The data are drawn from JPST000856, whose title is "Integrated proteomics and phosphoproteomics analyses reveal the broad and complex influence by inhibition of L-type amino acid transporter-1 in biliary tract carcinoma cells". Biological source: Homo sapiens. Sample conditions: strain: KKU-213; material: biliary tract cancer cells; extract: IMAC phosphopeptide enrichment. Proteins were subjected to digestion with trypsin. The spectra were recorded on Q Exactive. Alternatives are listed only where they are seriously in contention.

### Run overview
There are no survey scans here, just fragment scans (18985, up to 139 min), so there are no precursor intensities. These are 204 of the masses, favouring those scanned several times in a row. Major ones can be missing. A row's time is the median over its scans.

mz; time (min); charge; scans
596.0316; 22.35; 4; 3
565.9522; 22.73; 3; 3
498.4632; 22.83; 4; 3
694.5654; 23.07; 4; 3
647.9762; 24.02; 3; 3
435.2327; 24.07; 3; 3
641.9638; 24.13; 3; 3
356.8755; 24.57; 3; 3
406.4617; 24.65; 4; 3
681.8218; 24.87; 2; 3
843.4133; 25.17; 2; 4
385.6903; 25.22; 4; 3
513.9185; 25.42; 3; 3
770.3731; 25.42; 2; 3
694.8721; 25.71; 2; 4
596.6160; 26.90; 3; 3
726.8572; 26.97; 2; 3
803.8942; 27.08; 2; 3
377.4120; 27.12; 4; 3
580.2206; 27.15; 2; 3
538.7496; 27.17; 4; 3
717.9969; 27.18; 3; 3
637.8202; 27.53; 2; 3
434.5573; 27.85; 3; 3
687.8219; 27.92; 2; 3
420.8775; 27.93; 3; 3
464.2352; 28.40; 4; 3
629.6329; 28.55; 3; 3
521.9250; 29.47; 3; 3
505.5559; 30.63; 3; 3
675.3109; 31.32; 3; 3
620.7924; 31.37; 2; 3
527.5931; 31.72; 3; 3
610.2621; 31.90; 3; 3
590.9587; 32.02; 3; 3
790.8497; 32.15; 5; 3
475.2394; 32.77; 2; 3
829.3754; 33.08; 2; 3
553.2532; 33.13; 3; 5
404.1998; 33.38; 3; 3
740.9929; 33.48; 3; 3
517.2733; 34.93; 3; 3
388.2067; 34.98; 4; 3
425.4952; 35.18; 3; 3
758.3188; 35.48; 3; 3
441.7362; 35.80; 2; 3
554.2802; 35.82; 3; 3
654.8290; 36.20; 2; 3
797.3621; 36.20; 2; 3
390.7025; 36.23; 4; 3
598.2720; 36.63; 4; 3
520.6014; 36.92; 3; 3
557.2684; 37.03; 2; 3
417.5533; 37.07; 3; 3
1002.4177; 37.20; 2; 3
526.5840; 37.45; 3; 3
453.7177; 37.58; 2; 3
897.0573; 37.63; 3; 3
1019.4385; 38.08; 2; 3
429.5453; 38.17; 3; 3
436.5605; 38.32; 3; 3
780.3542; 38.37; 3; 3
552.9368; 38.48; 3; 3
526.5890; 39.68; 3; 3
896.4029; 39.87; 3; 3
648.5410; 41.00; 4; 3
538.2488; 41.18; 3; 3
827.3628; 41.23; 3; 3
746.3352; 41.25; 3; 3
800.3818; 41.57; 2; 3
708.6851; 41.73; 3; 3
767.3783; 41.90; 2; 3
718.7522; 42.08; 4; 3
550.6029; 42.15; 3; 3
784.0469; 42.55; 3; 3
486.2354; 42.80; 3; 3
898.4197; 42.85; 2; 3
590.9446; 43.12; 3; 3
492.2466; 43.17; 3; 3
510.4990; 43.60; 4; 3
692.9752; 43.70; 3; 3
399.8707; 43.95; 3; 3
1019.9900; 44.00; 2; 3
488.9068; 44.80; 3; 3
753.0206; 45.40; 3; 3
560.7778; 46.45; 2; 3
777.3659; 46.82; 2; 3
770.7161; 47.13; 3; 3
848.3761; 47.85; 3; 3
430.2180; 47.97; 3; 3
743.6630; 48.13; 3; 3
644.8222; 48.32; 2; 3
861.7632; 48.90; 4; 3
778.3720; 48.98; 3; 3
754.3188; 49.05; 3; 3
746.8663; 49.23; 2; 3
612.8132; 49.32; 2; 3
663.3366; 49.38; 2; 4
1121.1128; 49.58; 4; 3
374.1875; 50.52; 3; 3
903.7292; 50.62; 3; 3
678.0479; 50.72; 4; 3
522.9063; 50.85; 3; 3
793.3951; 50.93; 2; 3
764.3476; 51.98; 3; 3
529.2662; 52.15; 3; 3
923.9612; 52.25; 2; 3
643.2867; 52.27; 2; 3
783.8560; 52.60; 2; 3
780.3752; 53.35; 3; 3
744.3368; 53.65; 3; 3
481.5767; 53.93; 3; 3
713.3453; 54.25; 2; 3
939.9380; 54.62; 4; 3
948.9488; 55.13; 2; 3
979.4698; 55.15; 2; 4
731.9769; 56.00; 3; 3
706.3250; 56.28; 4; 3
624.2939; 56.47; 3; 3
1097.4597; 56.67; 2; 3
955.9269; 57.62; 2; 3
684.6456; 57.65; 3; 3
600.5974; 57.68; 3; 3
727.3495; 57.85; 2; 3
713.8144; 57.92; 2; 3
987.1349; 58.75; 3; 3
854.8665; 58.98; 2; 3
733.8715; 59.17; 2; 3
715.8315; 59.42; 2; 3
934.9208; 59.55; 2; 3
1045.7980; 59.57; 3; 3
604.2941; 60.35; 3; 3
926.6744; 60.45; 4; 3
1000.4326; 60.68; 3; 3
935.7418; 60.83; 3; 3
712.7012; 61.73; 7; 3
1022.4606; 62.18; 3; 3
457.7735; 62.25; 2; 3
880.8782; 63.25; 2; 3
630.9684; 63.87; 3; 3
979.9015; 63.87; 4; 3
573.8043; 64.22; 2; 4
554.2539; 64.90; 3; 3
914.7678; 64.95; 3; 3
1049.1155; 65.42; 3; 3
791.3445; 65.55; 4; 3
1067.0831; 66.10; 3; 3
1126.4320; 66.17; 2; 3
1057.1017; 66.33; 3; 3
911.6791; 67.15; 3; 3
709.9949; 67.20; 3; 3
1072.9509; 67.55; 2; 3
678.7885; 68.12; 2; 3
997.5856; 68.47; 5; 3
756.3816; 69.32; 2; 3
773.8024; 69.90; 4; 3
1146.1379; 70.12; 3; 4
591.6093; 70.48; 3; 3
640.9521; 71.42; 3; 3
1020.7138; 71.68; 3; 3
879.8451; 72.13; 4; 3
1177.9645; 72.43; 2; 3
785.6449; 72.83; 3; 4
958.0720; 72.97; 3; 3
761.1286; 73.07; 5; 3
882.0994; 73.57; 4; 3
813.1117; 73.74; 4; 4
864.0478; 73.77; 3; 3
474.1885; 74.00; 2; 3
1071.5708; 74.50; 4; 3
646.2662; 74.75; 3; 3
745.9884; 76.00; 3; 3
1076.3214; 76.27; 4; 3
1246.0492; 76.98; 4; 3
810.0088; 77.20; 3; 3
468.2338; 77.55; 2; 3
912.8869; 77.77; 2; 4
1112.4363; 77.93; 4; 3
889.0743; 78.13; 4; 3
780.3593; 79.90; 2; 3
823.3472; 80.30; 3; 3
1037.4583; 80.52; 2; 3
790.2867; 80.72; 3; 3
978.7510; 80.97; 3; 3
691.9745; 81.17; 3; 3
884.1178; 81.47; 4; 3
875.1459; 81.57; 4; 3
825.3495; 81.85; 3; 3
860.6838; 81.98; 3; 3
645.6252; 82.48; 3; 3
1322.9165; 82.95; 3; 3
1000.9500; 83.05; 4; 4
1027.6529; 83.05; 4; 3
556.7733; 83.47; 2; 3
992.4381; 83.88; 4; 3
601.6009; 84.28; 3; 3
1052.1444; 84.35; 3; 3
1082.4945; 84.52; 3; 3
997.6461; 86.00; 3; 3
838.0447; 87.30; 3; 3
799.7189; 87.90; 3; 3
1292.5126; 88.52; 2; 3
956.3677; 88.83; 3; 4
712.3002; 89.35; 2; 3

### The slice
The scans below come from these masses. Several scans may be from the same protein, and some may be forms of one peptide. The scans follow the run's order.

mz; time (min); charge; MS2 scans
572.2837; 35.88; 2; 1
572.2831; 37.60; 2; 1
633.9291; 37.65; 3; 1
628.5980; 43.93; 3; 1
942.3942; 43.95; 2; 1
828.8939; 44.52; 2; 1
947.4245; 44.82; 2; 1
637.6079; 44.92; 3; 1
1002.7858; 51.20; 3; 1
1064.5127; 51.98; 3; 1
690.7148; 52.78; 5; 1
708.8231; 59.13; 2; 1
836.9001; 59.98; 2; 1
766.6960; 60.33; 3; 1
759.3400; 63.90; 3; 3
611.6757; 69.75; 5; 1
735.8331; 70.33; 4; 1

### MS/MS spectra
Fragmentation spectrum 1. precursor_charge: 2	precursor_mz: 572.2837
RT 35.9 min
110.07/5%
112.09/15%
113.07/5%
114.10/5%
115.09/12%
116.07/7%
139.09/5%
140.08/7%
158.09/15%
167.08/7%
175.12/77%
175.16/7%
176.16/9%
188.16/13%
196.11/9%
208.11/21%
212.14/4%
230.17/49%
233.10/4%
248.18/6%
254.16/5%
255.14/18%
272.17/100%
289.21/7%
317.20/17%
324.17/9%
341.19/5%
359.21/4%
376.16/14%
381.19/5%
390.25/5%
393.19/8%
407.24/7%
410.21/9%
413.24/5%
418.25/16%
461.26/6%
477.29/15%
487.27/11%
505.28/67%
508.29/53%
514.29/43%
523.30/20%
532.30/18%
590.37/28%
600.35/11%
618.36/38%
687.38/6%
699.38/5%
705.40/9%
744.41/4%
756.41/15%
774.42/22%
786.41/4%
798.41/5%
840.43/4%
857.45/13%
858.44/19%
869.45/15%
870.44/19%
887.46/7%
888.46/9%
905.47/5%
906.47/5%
Hits:
1. [+229.1629]-STSLSS[+79.9663]PR, 0.99
Source protein: E3 ubiquitin-protein ligase Topors (TOPORS, Q9NS56)
Labelled peaks: Imm-R-NH3 at 112.09, y1-NH3 at 158.09, y1 at 175.12, whole tag at 230.17, y2-H2O at 254.16, y2-NH3 at 255.14, y2 at 272.17, a1 at 289.21, b1 at 317.20, y3-H3PO4 at 341.19, a2 at 390.25, b2 at 418.25, a3 at 477.29, b3-H2O at 487.27, b3 at 505.28, precursor-H3PO4^2 at 523.30, a4 at 590.37, b4-H2O at 600.35, b4 at 618.36, b5-H2O at 687.38, b5 at 705.40, b6-H3PO4 at 774.42

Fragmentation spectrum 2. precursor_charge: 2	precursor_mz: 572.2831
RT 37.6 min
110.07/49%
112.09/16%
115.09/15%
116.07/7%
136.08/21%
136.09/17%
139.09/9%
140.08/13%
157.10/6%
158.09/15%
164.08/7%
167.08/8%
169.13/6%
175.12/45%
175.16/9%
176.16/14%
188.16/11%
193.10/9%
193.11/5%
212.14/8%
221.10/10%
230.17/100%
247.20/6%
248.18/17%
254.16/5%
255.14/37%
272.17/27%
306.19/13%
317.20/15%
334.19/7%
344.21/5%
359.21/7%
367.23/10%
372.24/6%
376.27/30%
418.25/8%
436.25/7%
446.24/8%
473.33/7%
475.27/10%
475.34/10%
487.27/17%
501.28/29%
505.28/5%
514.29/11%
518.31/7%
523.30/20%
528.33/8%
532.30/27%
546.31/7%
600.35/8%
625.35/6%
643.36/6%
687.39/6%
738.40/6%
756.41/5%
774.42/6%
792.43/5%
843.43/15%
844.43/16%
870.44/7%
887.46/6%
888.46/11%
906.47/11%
The same precursor as scan 1, but 2 min later. A modification may sit on another residue here, which would move the fragments between the two sites. Shared peaks include scan 1's b1, b2, y1 and y2.
Hits:
1. [+229.1629]-STS[+79.9663]LSSPR, 0.55
2. [+229.1629]-STSLS[+79.9663]SPR, 0.30
3. [+229.1629]-STSLSS[+79.9663]PR, 0.10
The peaks do not settle the modification site.
Source protein: E3 ubiquitin-protein ligase Topors (TOPORS, Q9NS56)
Labelled peaks, assuming the first: Imm-R-NH3 at 112.09, y1-NH3 at 158.09, y1 at 175.12, whole tag at 230.17, y2-H2O at 254.16, y2-NH3 at 255.14, y2 at 272.17, b1 at 317.20, y3 at 359.21, b2 at 418.25, y4 at 446.24, b3-H3PO4 at 487.27, precursor-H3PO4^2 at 523.30, b4-H3PO4 at 600.35, b5-H3PO4 at 687.39, b6-H3PO4 at 774.42

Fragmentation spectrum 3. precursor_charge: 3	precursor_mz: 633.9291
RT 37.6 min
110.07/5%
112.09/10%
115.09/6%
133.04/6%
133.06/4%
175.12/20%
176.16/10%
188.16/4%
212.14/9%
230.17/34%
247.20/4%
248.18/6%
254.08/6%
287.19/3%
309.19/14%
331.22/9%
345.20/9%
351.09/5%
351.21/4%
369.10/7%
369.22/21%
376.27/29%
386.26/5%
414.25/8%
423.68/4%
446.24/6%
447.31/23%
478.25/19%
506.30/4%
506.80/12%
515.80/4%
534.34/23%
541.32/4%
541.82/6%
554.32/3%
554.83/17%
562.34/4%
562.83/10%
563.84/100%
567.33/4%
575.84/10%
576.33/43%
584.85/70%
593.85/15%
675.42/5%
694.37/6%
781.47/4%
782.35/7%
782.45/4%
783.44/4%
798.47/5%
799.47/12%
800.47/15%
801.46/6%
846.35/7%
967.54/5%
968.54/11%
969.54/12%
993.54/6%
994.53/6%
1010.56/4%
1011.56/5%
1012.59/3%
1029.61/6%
Hits:
1. [+229.1629]-TM[+15.9949]S[+79.9663]SDDEDC[+57.0215]SAK[+229.1629], 0.45
2. [+229.1629]-TM[+15.9949]SS[+79.9663]DDEDC[+57.0215]SAK[+229.1629], 0.45
The peaks do not settle the modification site.
Source protein: Integrator complex subunit 10 (INTS10, Q9NVR2)
Labelled peaks, assuming the first: Imm-C(cam) at 133.04, whole tag at 230.17, b1 at 331.22, y1 at 376.27, b2-CH4SO at 414.25, y2 at 447.31, b2 at 478.25, y3 at 534.34, y4 at 694.37

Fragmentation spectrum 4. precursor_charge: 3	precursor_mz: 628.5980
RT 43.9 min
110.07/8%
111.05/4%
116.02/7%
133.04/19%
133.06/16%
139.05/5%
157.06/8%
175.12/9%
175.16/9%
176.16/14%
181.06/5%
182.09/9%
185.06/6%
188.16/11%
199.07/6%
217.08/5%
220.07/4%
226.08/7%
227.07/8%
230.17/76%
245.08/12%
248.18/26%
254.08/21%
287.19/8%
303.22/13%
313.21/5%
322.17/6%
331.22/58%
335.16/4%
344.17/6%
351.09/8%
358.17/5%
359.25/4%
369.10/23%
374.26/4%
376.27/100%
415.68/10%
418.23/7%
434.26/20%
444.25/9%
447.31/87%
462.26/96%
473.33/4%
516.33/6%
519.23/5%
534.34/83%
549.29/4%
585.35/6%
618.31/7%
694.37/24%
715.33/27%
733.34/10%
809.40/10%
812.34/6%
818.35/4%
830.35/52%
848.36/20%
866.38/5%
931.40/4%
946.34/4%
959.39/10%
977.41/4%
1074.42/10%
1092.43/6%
Hits:
1. [+229.1629]-TMSS[+79.9663]DDEDC[+57.0215]SAK[+229.1629], 0.95
Source protein: Integrator complex subunit 10 (INTS10, Q9NVR2)
Labelled peaks: Imm-C(cam) at 133.04, DE-CO internal at 217.08, DE-H2O internal at 227.07, whole tag at 230.17, DE internal at 245.08, a1 at 303.22, b1 at 331.22, y1-NH3 at 359.25, y1 at 376.27, a2 at 434.26, b2-H2O at 444.25, y2 at 447.31, b2 at 462.26, y3-H2O at 516.33, y3 at 534.34, b3 at 549.29, b4-H3PO4 at 618.31, y4 at 694.37, b5-H3PO4 at 733.34, y5 at 809.40, b6-H3PO4 at 848.36, b6 at 946.34, b7-H3PO4 at 977.41, b8-H3PO4 at 1092.43

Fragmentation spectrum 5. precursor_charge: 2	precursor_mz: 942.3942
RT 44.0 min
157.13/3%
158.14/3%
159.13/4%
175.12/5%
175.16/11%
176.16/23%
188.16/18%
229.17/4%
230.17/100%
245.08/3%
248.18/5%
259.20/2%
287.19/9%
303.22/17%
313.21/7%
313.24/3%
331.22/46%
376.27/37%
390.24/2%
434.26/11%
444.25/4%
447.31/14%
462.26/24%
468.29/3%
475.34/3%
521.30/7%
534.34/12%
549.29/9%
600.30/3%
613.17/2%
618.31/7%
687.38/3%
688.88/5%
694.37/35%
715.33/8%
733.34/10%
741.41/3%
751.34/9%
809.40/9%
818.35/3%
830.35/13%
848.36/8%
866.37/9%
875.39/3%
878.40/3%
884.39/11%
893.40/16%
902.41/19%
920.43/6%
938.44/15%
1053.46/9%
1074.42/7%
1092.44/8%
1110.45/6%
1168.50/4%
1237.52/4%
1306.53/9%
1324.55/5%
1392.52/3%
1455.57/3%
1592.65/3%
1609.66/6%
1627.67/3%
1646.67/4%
The same neutral mass as scan 4, at another charge and at about the same time. Recurring here: that scan's b1, b2, b3, y1, y2, y3, y4 and y5.
Hits:
1. [+229.1629]-TMSS[+79.9663]DDEDC[+57.0215]SAK[+229.1629], 0.99
Source protein: Integrator complex subunit 10 (INTS10, Q9NVR2)
Labelled peaks: whole tag at 230.17, DE internal at 245.08, a1 at 303.22, b1 at 331.22, y1 at 376.27, a2 at 434.26, b2-H2O at 444.25, y2 at 447.31, b2 at 462.26, a3 at 521.30, y3 at 534.34, b3 at 549.29, b4-H3PO4 at 618.31, y4 at 694.37, b5-H3PO4 at 733.34, y5 at 809.40, b6-H3PO4 at 848.36, precursor-H3PO4^2 at 893.40, y6-H2O at 920.43, y6 at 938.44, y7 at 1053.46, b8-H3PO4 at 1092.44, y8 at 1168.50, y9-H3PO4 at 1237.52, y10-H3PO4 at 1324.55

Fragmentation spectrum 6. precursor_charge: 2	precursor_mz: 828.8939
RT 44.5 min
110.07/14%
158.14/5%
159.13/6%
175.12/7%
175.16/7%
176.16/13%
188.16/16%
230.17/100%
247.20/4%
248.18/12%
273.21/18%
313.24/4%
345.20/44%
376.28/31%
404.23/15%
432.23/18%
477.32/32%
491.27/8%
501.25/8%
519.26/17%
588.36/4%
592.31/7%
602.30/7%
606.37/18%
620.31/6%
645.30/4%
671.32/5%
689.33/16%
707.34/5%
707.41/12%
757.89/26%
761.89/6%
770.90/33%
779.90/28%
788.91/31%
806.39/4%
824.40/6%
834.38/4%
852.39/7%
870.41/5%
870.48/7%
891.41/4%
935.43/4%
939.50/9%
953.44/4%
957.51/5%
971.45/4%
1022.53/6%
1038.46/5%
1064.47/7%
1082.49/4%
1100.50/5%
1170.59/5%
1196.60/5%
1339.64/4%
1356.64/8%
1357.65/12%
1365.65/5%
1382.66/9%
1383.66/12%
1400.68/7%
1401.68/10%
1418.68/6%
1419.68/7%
Hits:
1. [+229.1629]-DSSTS[+79.9663]YTETK[+229.1629], 0.80
2. [+229.1629]-DSSTSYT[+79.9663]ETK[+229.1629], 0.10
3. [+229.1629]-DSST[+79.9663]SYTETK[+229.1629], 0.05
The peaks do not settle the modification site.
Source protein: Apoptotic chromatin condensation inducer in the nucleus (ACIN1, Q9UKV3)
Labelled peaks, assuming the first: whole tag at 230.17, b1 at 345.20, y1 at 376.28, a2 at 404.23, b2 at 432.23, y2 at 477.32, a3 at 491.27, b3-H2O at 501.25, b3 at 519.26, y3-H2O at 588.36, a4 at 592.31, b4-H2O at 602.30, y3 at 606.37, b4 at 620.31, b5-H3PO4 at 689.33, y4 at 707.41, precursor-H3PO4^2 at 779.90, b6-H3PO4 at 852.39, y5 at 870.48, y6-H3PO4 at 939.50, b7-H3PO4 at 953.44, b8-H3PO4 at 1082.49

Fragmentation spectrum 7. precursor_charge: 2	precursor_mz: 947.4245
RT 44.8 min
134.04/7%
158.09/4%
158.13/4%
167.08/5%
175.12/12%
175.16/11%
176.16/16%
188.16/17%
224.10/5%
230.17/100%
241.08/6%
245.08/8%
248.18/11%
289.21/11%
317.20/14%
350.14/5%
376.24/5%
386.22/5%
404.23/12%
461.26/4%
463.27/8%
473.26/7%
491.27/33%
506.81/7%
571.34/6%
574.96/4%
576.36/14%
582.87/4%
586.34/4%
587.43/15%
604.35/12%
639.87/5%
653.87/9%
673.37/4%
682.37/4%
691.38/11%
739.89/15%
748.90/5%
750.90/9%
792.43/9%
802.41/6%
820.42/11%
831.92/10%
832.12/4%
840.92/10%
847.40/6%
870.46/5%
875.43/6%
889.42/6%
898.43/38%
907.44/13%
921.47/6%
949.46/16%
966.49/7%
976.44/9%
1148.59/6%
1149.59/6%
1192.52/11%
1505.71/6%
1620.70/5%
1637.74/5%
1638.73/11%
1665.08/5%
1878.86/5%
Hits:
1. [+229.1629]-SSSISEEK[+229.1629]GDS[+79.9663]DD, 0.99
Source protein: Apoptotic chromatin condensation inducer in the nucleus (ACIN1, Q9UKV3)
Labelled peaks: y1 at 134.04, whole tag at 230.17, a1 at 289.21, b1 at 317.20, a2 at 376.24, b2-H2O at 386.22, b2 at 404.23, a3 at 463.27, b3-H2O at 473.26, b3 at 491.27, a4 at 576.36, b4-H2O at 586.34, b4 at 604.35, b8^2 at 653.87, b5-H2O at 673.37, b9^2 at 682.37, b5 at 691.38, b10^2 at 739.89, a6 at 792.43, b6-H2O at 802.41, b6 at 820.42, b12-H3PO4^2 at 831.92, y6-H3PO4 at 847.40, precursor-H3PO4^2 at 898.43, a7 at 921.47, b7 at 949.46, y7-H3PO4 at 976.44, y9-H3PO4 at 1192.52

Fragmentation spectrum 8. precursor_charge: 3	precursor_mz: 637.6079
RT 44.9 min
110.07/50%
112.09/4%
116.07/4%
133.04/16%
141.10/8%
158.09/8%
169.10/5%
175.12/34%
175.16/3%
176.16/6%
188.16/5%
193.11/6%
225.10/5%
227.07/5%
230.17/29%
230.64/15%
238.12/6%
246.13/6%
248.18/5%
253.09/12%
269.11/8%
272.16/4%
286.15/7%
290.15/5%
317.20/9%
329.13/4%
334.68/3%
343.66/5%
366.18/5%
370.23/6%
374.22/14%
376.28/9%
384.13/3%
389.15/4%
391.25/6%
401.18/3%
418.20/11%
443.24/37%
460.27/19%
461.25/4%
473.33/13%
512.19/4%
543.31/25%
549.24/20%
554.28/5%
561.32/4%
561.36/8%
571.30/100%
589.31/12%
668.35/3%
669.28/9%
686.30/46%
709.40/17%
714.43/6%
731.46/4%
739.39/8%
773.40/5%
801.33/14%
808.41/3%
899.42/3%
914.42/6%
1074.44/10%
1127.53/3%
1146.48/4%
Hits:
1. [+229.1629]-SGS[+79.9663]QPAC[+57.0215]LDHMQDR, 0.99
Source protein: Breast cancer anti-estrogen resistance protein 3 (BCAR3, O75815)
Labelled peaks: Imm-H at 110.07, Imm-R-NH3 at 112.09, Imm-C(cam) at 133.04, PA-CO internal at 141.10, y1-NH3 at 158.09, PA internal at 169.10, y1 at 175.12, DH-CO internal at 225.10, whole tag at 230.17, DH internal at 253.09, HM internal at 269.11, y2 at 290.15, b1 at 317.20, PAC[+57.0215] internal at 329.13, y5^2 at 343.66, LDH internal at 366.18, b2 at 374.22, DHM internal at 384.13, C[+57.0215]LD internal at 389.15, y3 at 418.20, b3-H3PO4 at 443.24, DHMQ internal at 512.19, y4 at 549.24, b4-H3PO4 at 571.30, b5-H3PO4 at 668.35, b4 at 669.28, y5 at 686.30, b6-H3PO4 at 739.39, y6 at 801.33, b7-H3PO4 at 899.42, y7 at 914.42, y8 at 1074.44, b9-H3PO4 at 1127.53

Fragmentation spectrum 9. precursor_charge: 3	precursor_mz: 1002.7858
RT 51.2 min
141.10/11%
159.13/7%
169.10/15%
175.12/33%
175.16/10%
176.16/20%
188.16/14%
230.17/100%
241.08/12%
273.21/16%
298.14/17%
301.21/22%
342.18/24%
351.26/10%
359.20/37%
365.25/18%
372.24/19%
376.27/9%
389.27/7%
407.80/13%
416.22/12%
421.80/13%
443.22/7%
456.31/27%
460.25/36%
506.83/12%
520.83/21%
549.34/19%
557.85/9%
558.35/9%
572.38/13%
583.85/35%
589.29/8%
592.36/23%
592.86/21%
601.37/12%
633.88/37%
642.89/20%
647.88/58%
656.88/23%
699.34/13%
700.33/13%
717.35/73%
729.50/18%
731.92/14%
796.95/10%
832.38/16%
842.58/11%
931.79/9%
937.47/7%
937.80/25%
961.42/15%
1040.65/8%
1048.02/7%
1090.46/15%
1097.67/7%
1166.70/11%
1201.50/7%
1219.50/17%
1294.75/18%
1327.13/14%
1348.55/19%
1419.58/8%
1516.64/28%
Hits:
1. [+229.1629]-AAK[+229.1629]LS[+79.9663]EGS[+79.9663]QPAEEEEDQETPSR, 0.99
Source protein: Apoptotic chromatin condensation inducer in the nucleus (ACIN1, Q9UKV3)
Labelled peaks: PA-CO internal at 141.10, PA internal at 169.10, y1 at 175.12, whole tag at 230.17, a1 at 273.21, PAE internal at 298.14, b1 at 301.21, y3-NH3 at 342.18, y3 at 359.20, b3^2 at 365.25, b2 at 372.24, b4^2 at 421.80, y4-NH3 at 443.22, b5-H3PO4^2 at 456.31, y4 at 460.25, b6-H3PO4^2 at 520.83, b7-H3PO4^2 at 549.34, y5 at 589.29, y6-H2O at 699.34, y6-NH3 at 700.33, y6 at 717.35, b3 at 729.50, y7 at 832.38, b4 at 842.58, y8 at 961.42, b6-H3PO4 at 1040.65, y9 at 1090.46, b7-H3PO4 at 1097.67, y10-H2O at 1201.50, y10 at 1219.50, y11 at 1348.55, y12 at 1419.58, y13 at 1516.64

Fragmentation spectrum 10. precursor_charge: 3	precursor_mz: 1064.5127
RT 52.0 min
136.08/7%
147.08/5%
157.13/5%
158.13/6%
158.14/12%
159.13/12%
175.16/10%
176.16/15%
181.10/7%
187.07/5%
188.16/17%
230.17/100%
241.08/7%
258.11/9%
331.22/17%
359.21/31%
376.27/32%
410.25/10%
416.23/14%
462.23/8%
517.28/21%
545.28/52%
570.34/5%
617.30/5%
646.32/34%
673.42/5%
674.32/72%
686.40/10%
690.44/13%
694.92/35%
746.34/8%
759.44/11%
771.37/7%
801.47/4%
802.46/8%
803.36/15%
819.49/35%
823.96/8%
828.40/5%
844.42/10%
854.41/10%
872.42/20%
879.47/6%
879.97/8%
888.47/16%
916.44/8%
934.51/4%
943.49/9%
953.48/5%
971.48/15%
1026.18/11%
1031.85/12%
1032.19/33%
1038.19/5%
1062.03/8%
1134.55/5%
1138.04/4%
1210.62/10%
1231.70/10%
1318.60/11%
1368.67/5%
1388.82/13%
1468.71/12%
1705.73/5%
Hits:
1. [+229.1629]-EGEEPTVYS[+79.9663]DEEEPK[+229.1629]DESARK[+229.1629], 0.99
Source protein: Membrane-associated progesterone receptor component 1 (PGRMC1, O00264)
Labelled peaks: Imm-Y at 136.08, GE internal at 187.07, whole tag at 230.17, a1 at 331.22, b1 at 359.21, y1 at 376.27, y5^2 at 410.25, b2 at 416.23, a3 at 517.28, b3 at 545.28, PK[+229.1629]D internal at 570.34, a4 at 646.32, y4-NH3 at 673.42, b4 at 674.32, y8-NH3^2 at 686.40, y4 at 690.44, y8^2 at 694.92, y9^2 at 759.44, b5 at 771.37, y5-H2O at 801.47, y5-NH3 at 802.46, y5 at 819.49, y10^2 at 823.96, a6 at 844.42, b6-H2O at 854.41, b6 at 872.42, y11-H2O^2 at 879.47, y11-H2O^2+i at 879.97, y11^2 at 888.47, y6 at 934.51, a7 at 943.49, b7-H2O at 953.48, b7 at 971.48, precursor-H3PO4^3 at 1031.85, precursor-H3PO4^3+i at 1032.19, y14-H3PO4^2 at 1062.03, b8 at 1134.55, b16-H3PO4^2 at 1138.04, y17-H3PO4^2 at 1210.62, b10-H3PO4 at 1318.60, y8 at 1388.82, b13-H3PO4 at 1705.73

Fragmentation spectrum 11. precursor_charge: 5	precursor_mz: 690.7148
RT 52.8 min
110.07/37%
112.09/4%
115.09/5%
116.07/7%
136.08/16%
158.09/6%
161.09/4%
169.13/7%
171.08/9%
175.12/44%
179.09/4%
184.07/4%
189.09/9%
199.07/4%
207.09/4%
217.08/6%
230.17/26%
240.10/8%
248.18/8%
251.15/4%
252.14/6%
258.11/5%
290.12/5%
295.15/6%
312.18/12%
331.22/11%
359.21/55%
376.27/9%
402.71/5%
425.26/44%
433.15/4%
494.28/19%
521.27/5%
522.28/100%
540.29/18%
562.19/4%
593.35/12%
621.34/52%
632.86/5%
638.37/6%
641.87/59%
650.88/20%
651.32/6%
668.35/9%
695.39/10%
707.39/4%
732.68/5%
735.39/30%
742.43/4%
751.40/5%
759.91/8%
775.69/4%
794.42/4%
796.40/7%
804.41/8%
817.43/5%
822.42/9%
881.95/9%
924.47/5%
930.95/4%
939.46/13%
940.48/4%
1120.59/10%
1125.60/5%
Hits:
1. [+229.1629]-EYVNSTS[+79.9663]EESHDEDEIRPVQQQDLHR, 0.40
2. [+229.1629]-EYVNSTSEES[+79.9663]HDEDEIRPVQQQDLHR, 0.25
3. [+229.1629]-EYVNST[+79.9663]SEESHDEDEIRPVQQQDLHR, 0.25
4. [+229.1629]-EYVNS[+79.9663]TSEESHDEDEIRPVQQQDLHR, 0.10
The peaks do not settle the modification site.
Source protein: Outer mitochondrial transmembrane helix translocase (ATAD1, Q8NBU5)
Labelled peaks, assuming the first: Imm-H at 110.07, Imm-R-NH3 at 112.09, Imm-Y at 136.08, y1-NH3 at 158.09, ST-CO internal at 161.09, ST-H2O internal at 171.08, y1 at 175.12, ST internal at 189.09, ES-H2O internal at 199.07, ES internal at 217.08, whole tag at 230.17, LH internal at 251.15, y2-NH3 at 295.15, y2 at 312.18, a1 at 331.22, b1 at 359.21, y3 at 425.26, a2 at 494.28, b2 at 522.28, y4 at 540.29, a3 at 593.35, b3 at 621.34, y5-NH3 at 651.32, y5 at 668.35, y11^2 at 695.39, a4 at 707.39, b4 at 735.39, y12-NH3^2 at 751.40, y12^2 at 759.91, a5 at 794.42, y6 at 796.40, b5-H2O at 804.41, y13^2 at 817.43, b5 at 822.42, y14^2 at 881.95, y7 at 924.47, y15-NH3^2 at 930.95, y15^2 at 939.46, y9 at 1120.59

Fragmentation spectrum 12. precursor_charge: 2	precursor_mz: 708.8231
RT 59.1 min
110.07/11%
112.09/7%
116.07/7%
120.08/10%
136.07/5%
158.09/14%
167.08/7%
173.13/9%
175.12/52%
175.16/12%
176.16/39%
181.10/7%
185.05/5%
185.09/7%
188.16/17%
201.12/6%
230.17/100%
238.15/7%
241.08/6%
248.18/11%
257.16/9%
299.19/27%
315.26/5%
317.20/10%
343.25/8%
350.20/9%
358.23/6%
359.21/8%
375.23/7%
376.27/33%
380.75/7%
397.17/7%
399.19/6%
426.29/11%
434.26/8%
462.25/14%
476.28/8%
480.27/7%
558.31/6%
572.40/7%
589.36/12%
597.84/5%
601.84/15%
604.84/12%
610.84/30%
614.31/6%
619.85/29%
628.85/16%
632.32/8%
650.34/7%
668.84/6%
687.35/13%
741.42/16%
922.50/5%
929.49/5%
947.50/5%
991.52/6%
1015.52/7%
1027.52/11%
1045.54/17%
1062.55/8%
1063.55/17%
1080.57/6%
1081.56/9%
Hits:
1. [+229.1629]-S[+79.9663]YST[+79.9663]LTTVR, 0.45
2. [+229.1629]-S[+79.9663]YS[+79.9663]TLTTVR, 0.45
The peaks do not settle the modification site.
Source protein: Nectin-4 (NECTIN4, Q96NY8)
Labelled peaks, assuming the first: Imm-R-NH3 at 112.09, Imm-Y at 136.07, y1-NH3 at 158.09, y1 at 175.12, whole tag at 230.17, y2-NH3 at 257.16, y3 at 375.23, b1 at 397.17, b2-H3PO4 at 462.25, y4 at 476.28, y5 at 589.36, y8-H3PO4 at 922.50

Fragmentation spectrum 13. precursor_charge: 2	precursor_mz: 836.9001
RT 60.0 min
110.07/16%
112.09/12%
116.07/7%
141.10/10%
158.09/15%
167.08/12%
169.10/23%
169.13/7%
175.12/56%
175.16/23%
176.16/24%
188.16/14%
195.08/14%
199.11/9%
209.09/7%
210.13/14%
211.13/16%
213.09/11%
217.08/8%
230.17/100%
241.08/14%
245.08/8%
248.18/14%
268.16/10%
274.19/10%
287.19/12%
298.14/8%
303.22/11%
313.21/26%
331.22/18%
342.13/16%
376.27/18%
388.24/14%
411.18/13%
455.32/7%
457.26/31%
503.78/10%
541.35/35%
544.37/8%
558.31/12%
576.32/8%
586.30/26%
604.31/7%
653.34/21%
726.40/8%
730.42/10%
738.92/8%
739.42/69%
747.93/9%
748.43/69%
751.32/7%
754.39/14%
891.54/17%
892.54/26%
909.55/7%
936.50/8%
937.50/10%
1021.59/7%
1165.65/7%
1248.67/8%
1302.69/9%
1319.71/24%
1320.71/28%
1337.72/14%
Hits:
1. [+229.1629]-TGS[+79.9663]EPALS[+79.9663]PAVVR, 0.95
Source protein: Breast cancer anti-estrogen resistance protein 3 (BCAR3, O75815)
Labelled peaks: Imm-R-NH3 at 112.09, y1-NH3 at 158.09, y1 at 175.12, whole tag at 230.17, PAV internal at 268.16, y2 at 274.19, EPA internal at 298.14, a1 at 303.22, b1 at 331.22, b2 at 388.24, b3-H3PO4 at 457.26, y5 at 541.35, b4-H3PO4 at 586.30, b6-H3PO4 at 754.39, y9-H3PO4 at 891.54

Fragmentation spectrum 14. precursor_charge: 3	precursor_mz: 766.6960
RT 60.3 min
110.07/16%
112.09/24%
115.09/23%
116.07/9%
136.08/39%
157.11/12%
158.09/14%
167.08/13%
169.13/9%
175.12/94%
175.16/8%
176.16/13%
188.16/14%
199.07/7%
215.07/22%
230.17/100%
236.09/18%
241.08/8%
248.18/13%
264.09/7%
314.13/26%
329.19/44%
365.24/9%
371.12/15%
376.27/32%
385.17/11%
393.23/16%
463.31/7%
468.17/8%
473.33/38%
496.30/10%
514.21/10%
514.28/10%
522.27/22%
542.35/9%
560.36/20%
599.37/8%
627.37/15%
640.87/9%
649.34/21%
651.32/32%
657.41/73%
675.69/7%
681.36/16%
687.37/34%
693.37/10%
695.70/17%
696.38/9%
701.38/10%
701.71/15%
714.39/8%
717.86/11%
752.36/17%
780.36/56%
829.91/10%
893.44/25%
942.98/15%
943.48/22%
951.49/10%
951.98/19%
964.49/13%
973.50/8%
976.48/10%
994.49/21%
Hits:
1. [+229.1629]-YEEELTLT[+79.9663]RENS[+79.9663]IRR, 0.95
Source protein: Nectin-4 (NECTIN4, Q96NY8)
Labelled peaks: Imm-R-NH3 at 112.09, Imm-Y at 136.08, y1-H2O at 157.11, y1-NH3 at 158.09, y1 at 175.12, whole tag at 230.17, a1 at 365.24, b1 at 393.23, b2 at 522.27, y5-H3PO4 at 627.37, b3 at 651.32, a4 at 752.36, b4 at 780.36, b5 at 893.44, b6-H2O at 976.48, b6 at 994.49

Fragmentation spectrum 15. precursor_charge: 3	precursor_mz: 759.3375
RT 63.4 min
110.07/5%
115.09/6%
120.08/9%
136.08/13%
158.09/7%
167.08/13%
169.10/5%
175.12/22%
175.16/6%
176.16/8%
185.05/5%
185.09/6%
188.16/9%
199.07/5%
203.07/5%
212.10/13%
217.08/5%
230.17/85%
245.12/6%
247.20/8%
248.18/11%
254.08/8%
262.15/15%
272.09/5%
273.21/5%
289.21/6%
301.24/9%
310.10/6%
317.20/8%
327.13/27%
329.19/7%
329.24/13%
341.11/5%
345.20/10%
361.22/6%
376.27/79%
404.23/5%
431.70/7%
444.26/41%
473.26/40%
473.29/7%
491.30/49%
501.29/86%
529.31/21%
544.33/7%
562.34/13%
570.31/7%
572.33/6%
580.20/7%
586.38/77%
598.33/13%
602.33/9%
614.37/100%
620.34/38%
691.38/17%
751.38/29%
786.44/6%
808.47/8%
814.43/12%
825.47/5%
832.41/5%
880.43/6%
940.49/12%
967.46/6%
Hits:
1. [+229.1629]-VDGIPNDS[+79.9663]SDSEMEDK[+229.1629], 0.55
2. [+229.1629]-VDGIPNDSS[+79.9663]DSEMEDK[+229.1629], 0.40
The peaks do not settle the modification site.
Source protein: 3'-5' RNA helicase YTHDC2 (YTHDC2, Q9H6S0)
Labelled peaks, assuming the first: SD-H2O internal at 185.05, SE-H2O internal at 199.07, SD internal at 203.07, PN internal at 212.10, SE internal at 217.08, whole tag at 230.17, a1 at 301.24, PND internal at 327.13, b1 at 329.24, y1 at 376.27, b2 at 444.26, a3 at 473.29, y2 at 491.30, b3 at 501.29, a4 at 586.38, y3-H2O at 602.33, b4 at 614.37, y3 at 620.34, y4 at 751.38, b6 at 825.47, y5 at 880.43, b7 at 940.49, y6 at 967.46

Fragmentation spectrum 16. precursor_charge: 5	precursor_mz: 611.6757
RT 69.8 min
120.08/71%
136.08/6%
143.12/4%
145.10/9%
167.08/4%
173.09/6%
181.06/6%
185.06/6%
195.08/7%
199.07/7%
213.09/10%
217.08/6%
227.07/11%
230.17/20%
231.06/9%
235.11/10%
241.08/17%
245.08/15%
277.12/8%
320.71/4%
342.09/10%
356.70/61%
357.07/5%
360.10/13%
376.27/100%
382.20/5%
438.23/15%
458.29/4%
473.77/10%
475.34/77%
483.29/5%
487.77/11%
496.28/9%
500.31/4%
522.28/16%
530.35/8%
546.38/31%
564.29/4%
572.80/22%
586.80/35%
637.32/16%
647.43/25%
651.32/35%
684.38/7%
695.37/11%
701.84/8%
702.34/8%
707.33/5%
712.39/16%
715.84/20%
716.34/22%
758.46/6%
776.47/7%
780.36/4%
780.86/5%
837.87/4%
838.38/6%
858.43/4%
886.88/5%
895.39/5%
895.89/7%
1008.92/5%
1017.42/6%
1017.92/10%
Hits:
1. [+229.1629]-NRPDYVS[+79.9663]EEEEDDEDFETAVK[+229.1629], 0.99
Source protein: E3 SUMO-protein ligase RanBP2 (RANBP2, P49792)
Labelled peaks: Imm-F at 120.08, Imm-Y at 136.08, TA-CO internal at 145.10, TA internal at 173.09, PD internal at 213.09, ED-CO internal at 217.08, ED-H2O internal at 227.07, whole tag at 230.17, DD internal at 231.06, ED internal at 245.08, FE internal at 277.12, EDD-H2O internal at 342.09, b4^2 at 356.70, EDD internal at 360.10, y1 at 376.27, b5^2 at 438.23, y2 at 475.34, b2-NH3 at 483.29, b6^2 at 487.77, b2 at 500.31, b7-H3PO4^2 at 522.28, y3 at 546.38, b8-H3PO4^2 at 586.80, y4 at 647.43, b9-H3PO4^2 at 651.32, b4-NH3 at 695.37, b4 at 712.39, b10-H3PO4^2 at 715.84, b10-H3PO4^2+i at 716.34, y5-H2O at 758.46, y5 at 776.47, b11-H3PO4^2 at 780.36, b11-H3PO4^2+i at 780.86, b12-H3PO4^2 at 837.87, b12-H3PO4^2+i at 838.38, b5-NH3 at 858.43, b13-H3PO4^2 at 895.39, b13-H3PO4^2+i at 895.89, b15-H3PO4^2 at 1017.42, b15-H3PO4^2+i at 1017.92

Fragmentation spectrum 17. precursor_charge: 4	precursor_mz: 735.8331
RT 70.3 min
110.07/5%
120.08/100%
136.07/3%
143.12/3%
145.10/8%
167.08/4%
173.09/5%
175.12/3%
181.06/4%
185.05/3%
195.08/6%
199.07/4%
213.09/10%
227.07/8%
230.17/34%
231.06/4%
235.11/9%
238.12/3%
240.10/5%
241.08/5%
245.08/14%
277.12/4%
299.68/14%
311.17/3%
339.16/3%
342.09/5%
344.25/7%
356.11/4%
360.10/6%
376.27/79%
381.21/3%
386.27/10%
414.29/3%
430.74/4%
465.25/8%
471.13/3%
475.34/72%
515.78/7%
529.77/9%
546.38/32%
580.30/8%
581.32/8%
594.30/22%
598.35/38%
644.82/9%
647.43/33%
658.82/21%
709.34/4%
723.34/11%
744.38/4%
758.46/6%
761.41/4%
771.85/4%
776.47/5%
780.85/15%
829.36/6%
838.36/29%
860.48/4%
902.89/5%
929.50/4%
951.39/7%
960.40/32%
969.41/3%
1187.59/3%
Relative to scan 16, the neutral mass is about 114.04 Da lighter. Recurring here: scan 16's y1, y2, y3, y4 and y5. Moved by the same mass, divided by the ion's charge: scan 16's b2 to 386.27 (b1 here), b4 to 598.35 (b3 here), b4^2 to 299.68 (b3^2 here), b5^2 to 381.21 (b4^2 here), b6^2 to 430.74 (b5^2 here).
Hits:
1. [+229.1629]-RPDYVS[+79.9663]EEEEDDEDFETAVK[+229.1629], 0.98
Source protein: E3 SUMO-protein ligase RanBP2 (RANBP2, P49792)
Labelled peaks: Imm-F at 120.08, Imm-Y at 136.07, TA-CO internal at 145.10, TA internal at 173.09, PD internal at 213.09, ED-H2O internal at 227.07, whole tag at 230.17, DD internal at 231.06, ED internal at 245.08, FE internal at 277.12, b3^2 at 299.68, EDD-H2O internal at 342.09, EDD internal at 360.10, y1 at 376.27, b4^2 at 381.21, b1 at 386.27, b5^2 at 430.74, b6-H3PO4^2 at 465.25, y2 at 475.34, b7-H3PO4^2 at 529.77, y3 at 546.38, b3-NH3 at 581.32, b8-H3PO4^2 at 594.30, b3 at 598.35, y4 at 647.43, b9-H3PO4^2 at 658.82, b10-H3PO4^2 at 723.34, b4-NH3 at 744.38, y5-H2O at 758.46, b4 at 761.41, y5 at 776.47, b11-H3PO4^2 at 780.85, b12-H3PO4^2 at 838.36, b5 at 860.48, b13-H3PO4^2 at 902.89, b6-H3PO4 at 929.50, b14-H3PO4^2 at 960.40, b8-H3PO4 at 1187.59

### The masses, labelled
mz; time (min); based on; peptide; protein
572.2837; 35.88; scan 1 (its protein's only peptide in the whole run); [+229.1629]-STSLSS[+79.9663]PR; TOPORS (rests on one peptide)
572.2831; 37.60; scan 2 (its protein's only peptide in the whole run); [+229.1629]-STS[+79.9663]LSSPR (site uncertain); TOPORS (rests on one peptide)
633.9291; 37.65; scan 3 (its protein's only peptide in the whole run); [+229.1629]-TM[+15.9949]S[+79.9663]SDDEDC[+57.0215]SAK[+229.1629] (site uncertain); INTS10 (rests on one peptide)
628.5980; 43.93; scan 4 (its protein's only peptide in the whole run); [+229.1629]-TMSS[+79.9663]DDEDC[+57.0215]SAK[+229.1629]; INTS10 (rests on one peptide)
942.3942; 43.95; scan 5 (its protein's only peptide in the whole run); [+229.1629]-TMSS[+79.9663]DDEDC[+57.0215]SAK[+229.1629]; INTS10 (rests on one peptide)
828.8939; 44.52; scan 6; [+229.1629]-DSSTS[+79.9663]YTETK[+229.1629] (site uncertain); ACIN1
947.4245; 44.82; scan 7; [+229.1629]-SSSISEEK[+229.1629]GDS[+79.9663]DD; ACIN1
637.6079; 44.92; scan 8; [+229.1629]-SGS[+79.9663]QPAC[+57.0215]LDHMQDR; BCAR3
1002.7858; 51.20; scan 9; [+229.1629]-AAK[+229.1629]LS[+79.9663]EGS[+79.9663]QPAEEEEDQETPSR; ACIN1
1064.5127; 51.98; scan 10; [+229.1629]-EGEEPTVYS[+79.9663]DEEEPK[+229.1629]DESARK[+229.1629]; PGRMC1
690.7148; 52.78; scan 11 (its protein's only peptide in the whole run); [+229.1629]-EYVNSTS[+79.9663]EESHDEDEIRPVQQQDLHR (site uncertain); ATAD1 (rests on one peptide)
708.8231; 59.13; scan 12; [+229.1629]-S[+79.9663]YST[+79.9663]LTTVR (site uncertain); NECTIN4
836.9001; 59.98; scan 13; [+229.1629]-TGS[+79.9663]EPALS[+79.9663]PAVVR; BCAR3
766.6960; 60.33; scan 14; [+229.1629]-YEEELTLT[+79.9663]RENS[+79.9663]IRR; NECTIN4
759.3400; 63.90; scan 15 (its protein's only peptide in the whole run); [+229.1629]-VDGIPNDS[+79.9663]SDSEMEDK[+229.1629] (site uncertain); YTHDC2 (rests on one peptide)
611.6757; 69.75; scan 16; [+229.1629]-NRPDYVS[+79.9663]EEEEDDEDFETAVK[+229.1629]; RANBP2
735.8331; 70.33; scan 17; [+229.1629]-RPDYVS[+79.9663]EEEEDDEDFETAVK[+229.1629]; RANBP2

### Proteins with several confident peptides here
- Scans 6, 7 and 9: 3 peptides of Apoptotic chromatin condensation inducer in the nucleus (ACIN1, Q9UKV3). These scans cover residues 206-218, 236-257 and 663-672 of its 1341 residues.
- Scans 8 and 13: 2 peptides of Breast cancer anti-estrogen resistance protein 3 (BCAR3, O75815). These scans cover residues 315-328 and 368-380 of its 825 residues.
- Scans 12 and 14: 2 peptides of Nectin-4 (NECTIN4, Q96NY8). These scans cover residues 386-400 and 444-452 of its 510 residues.
- Scans 16 and 17: 2 peptides of E3 SUMO-protein ligase RanBP2 (RANBP2, P49792). These scans cover residues 2662-2682 of its 3224 residues.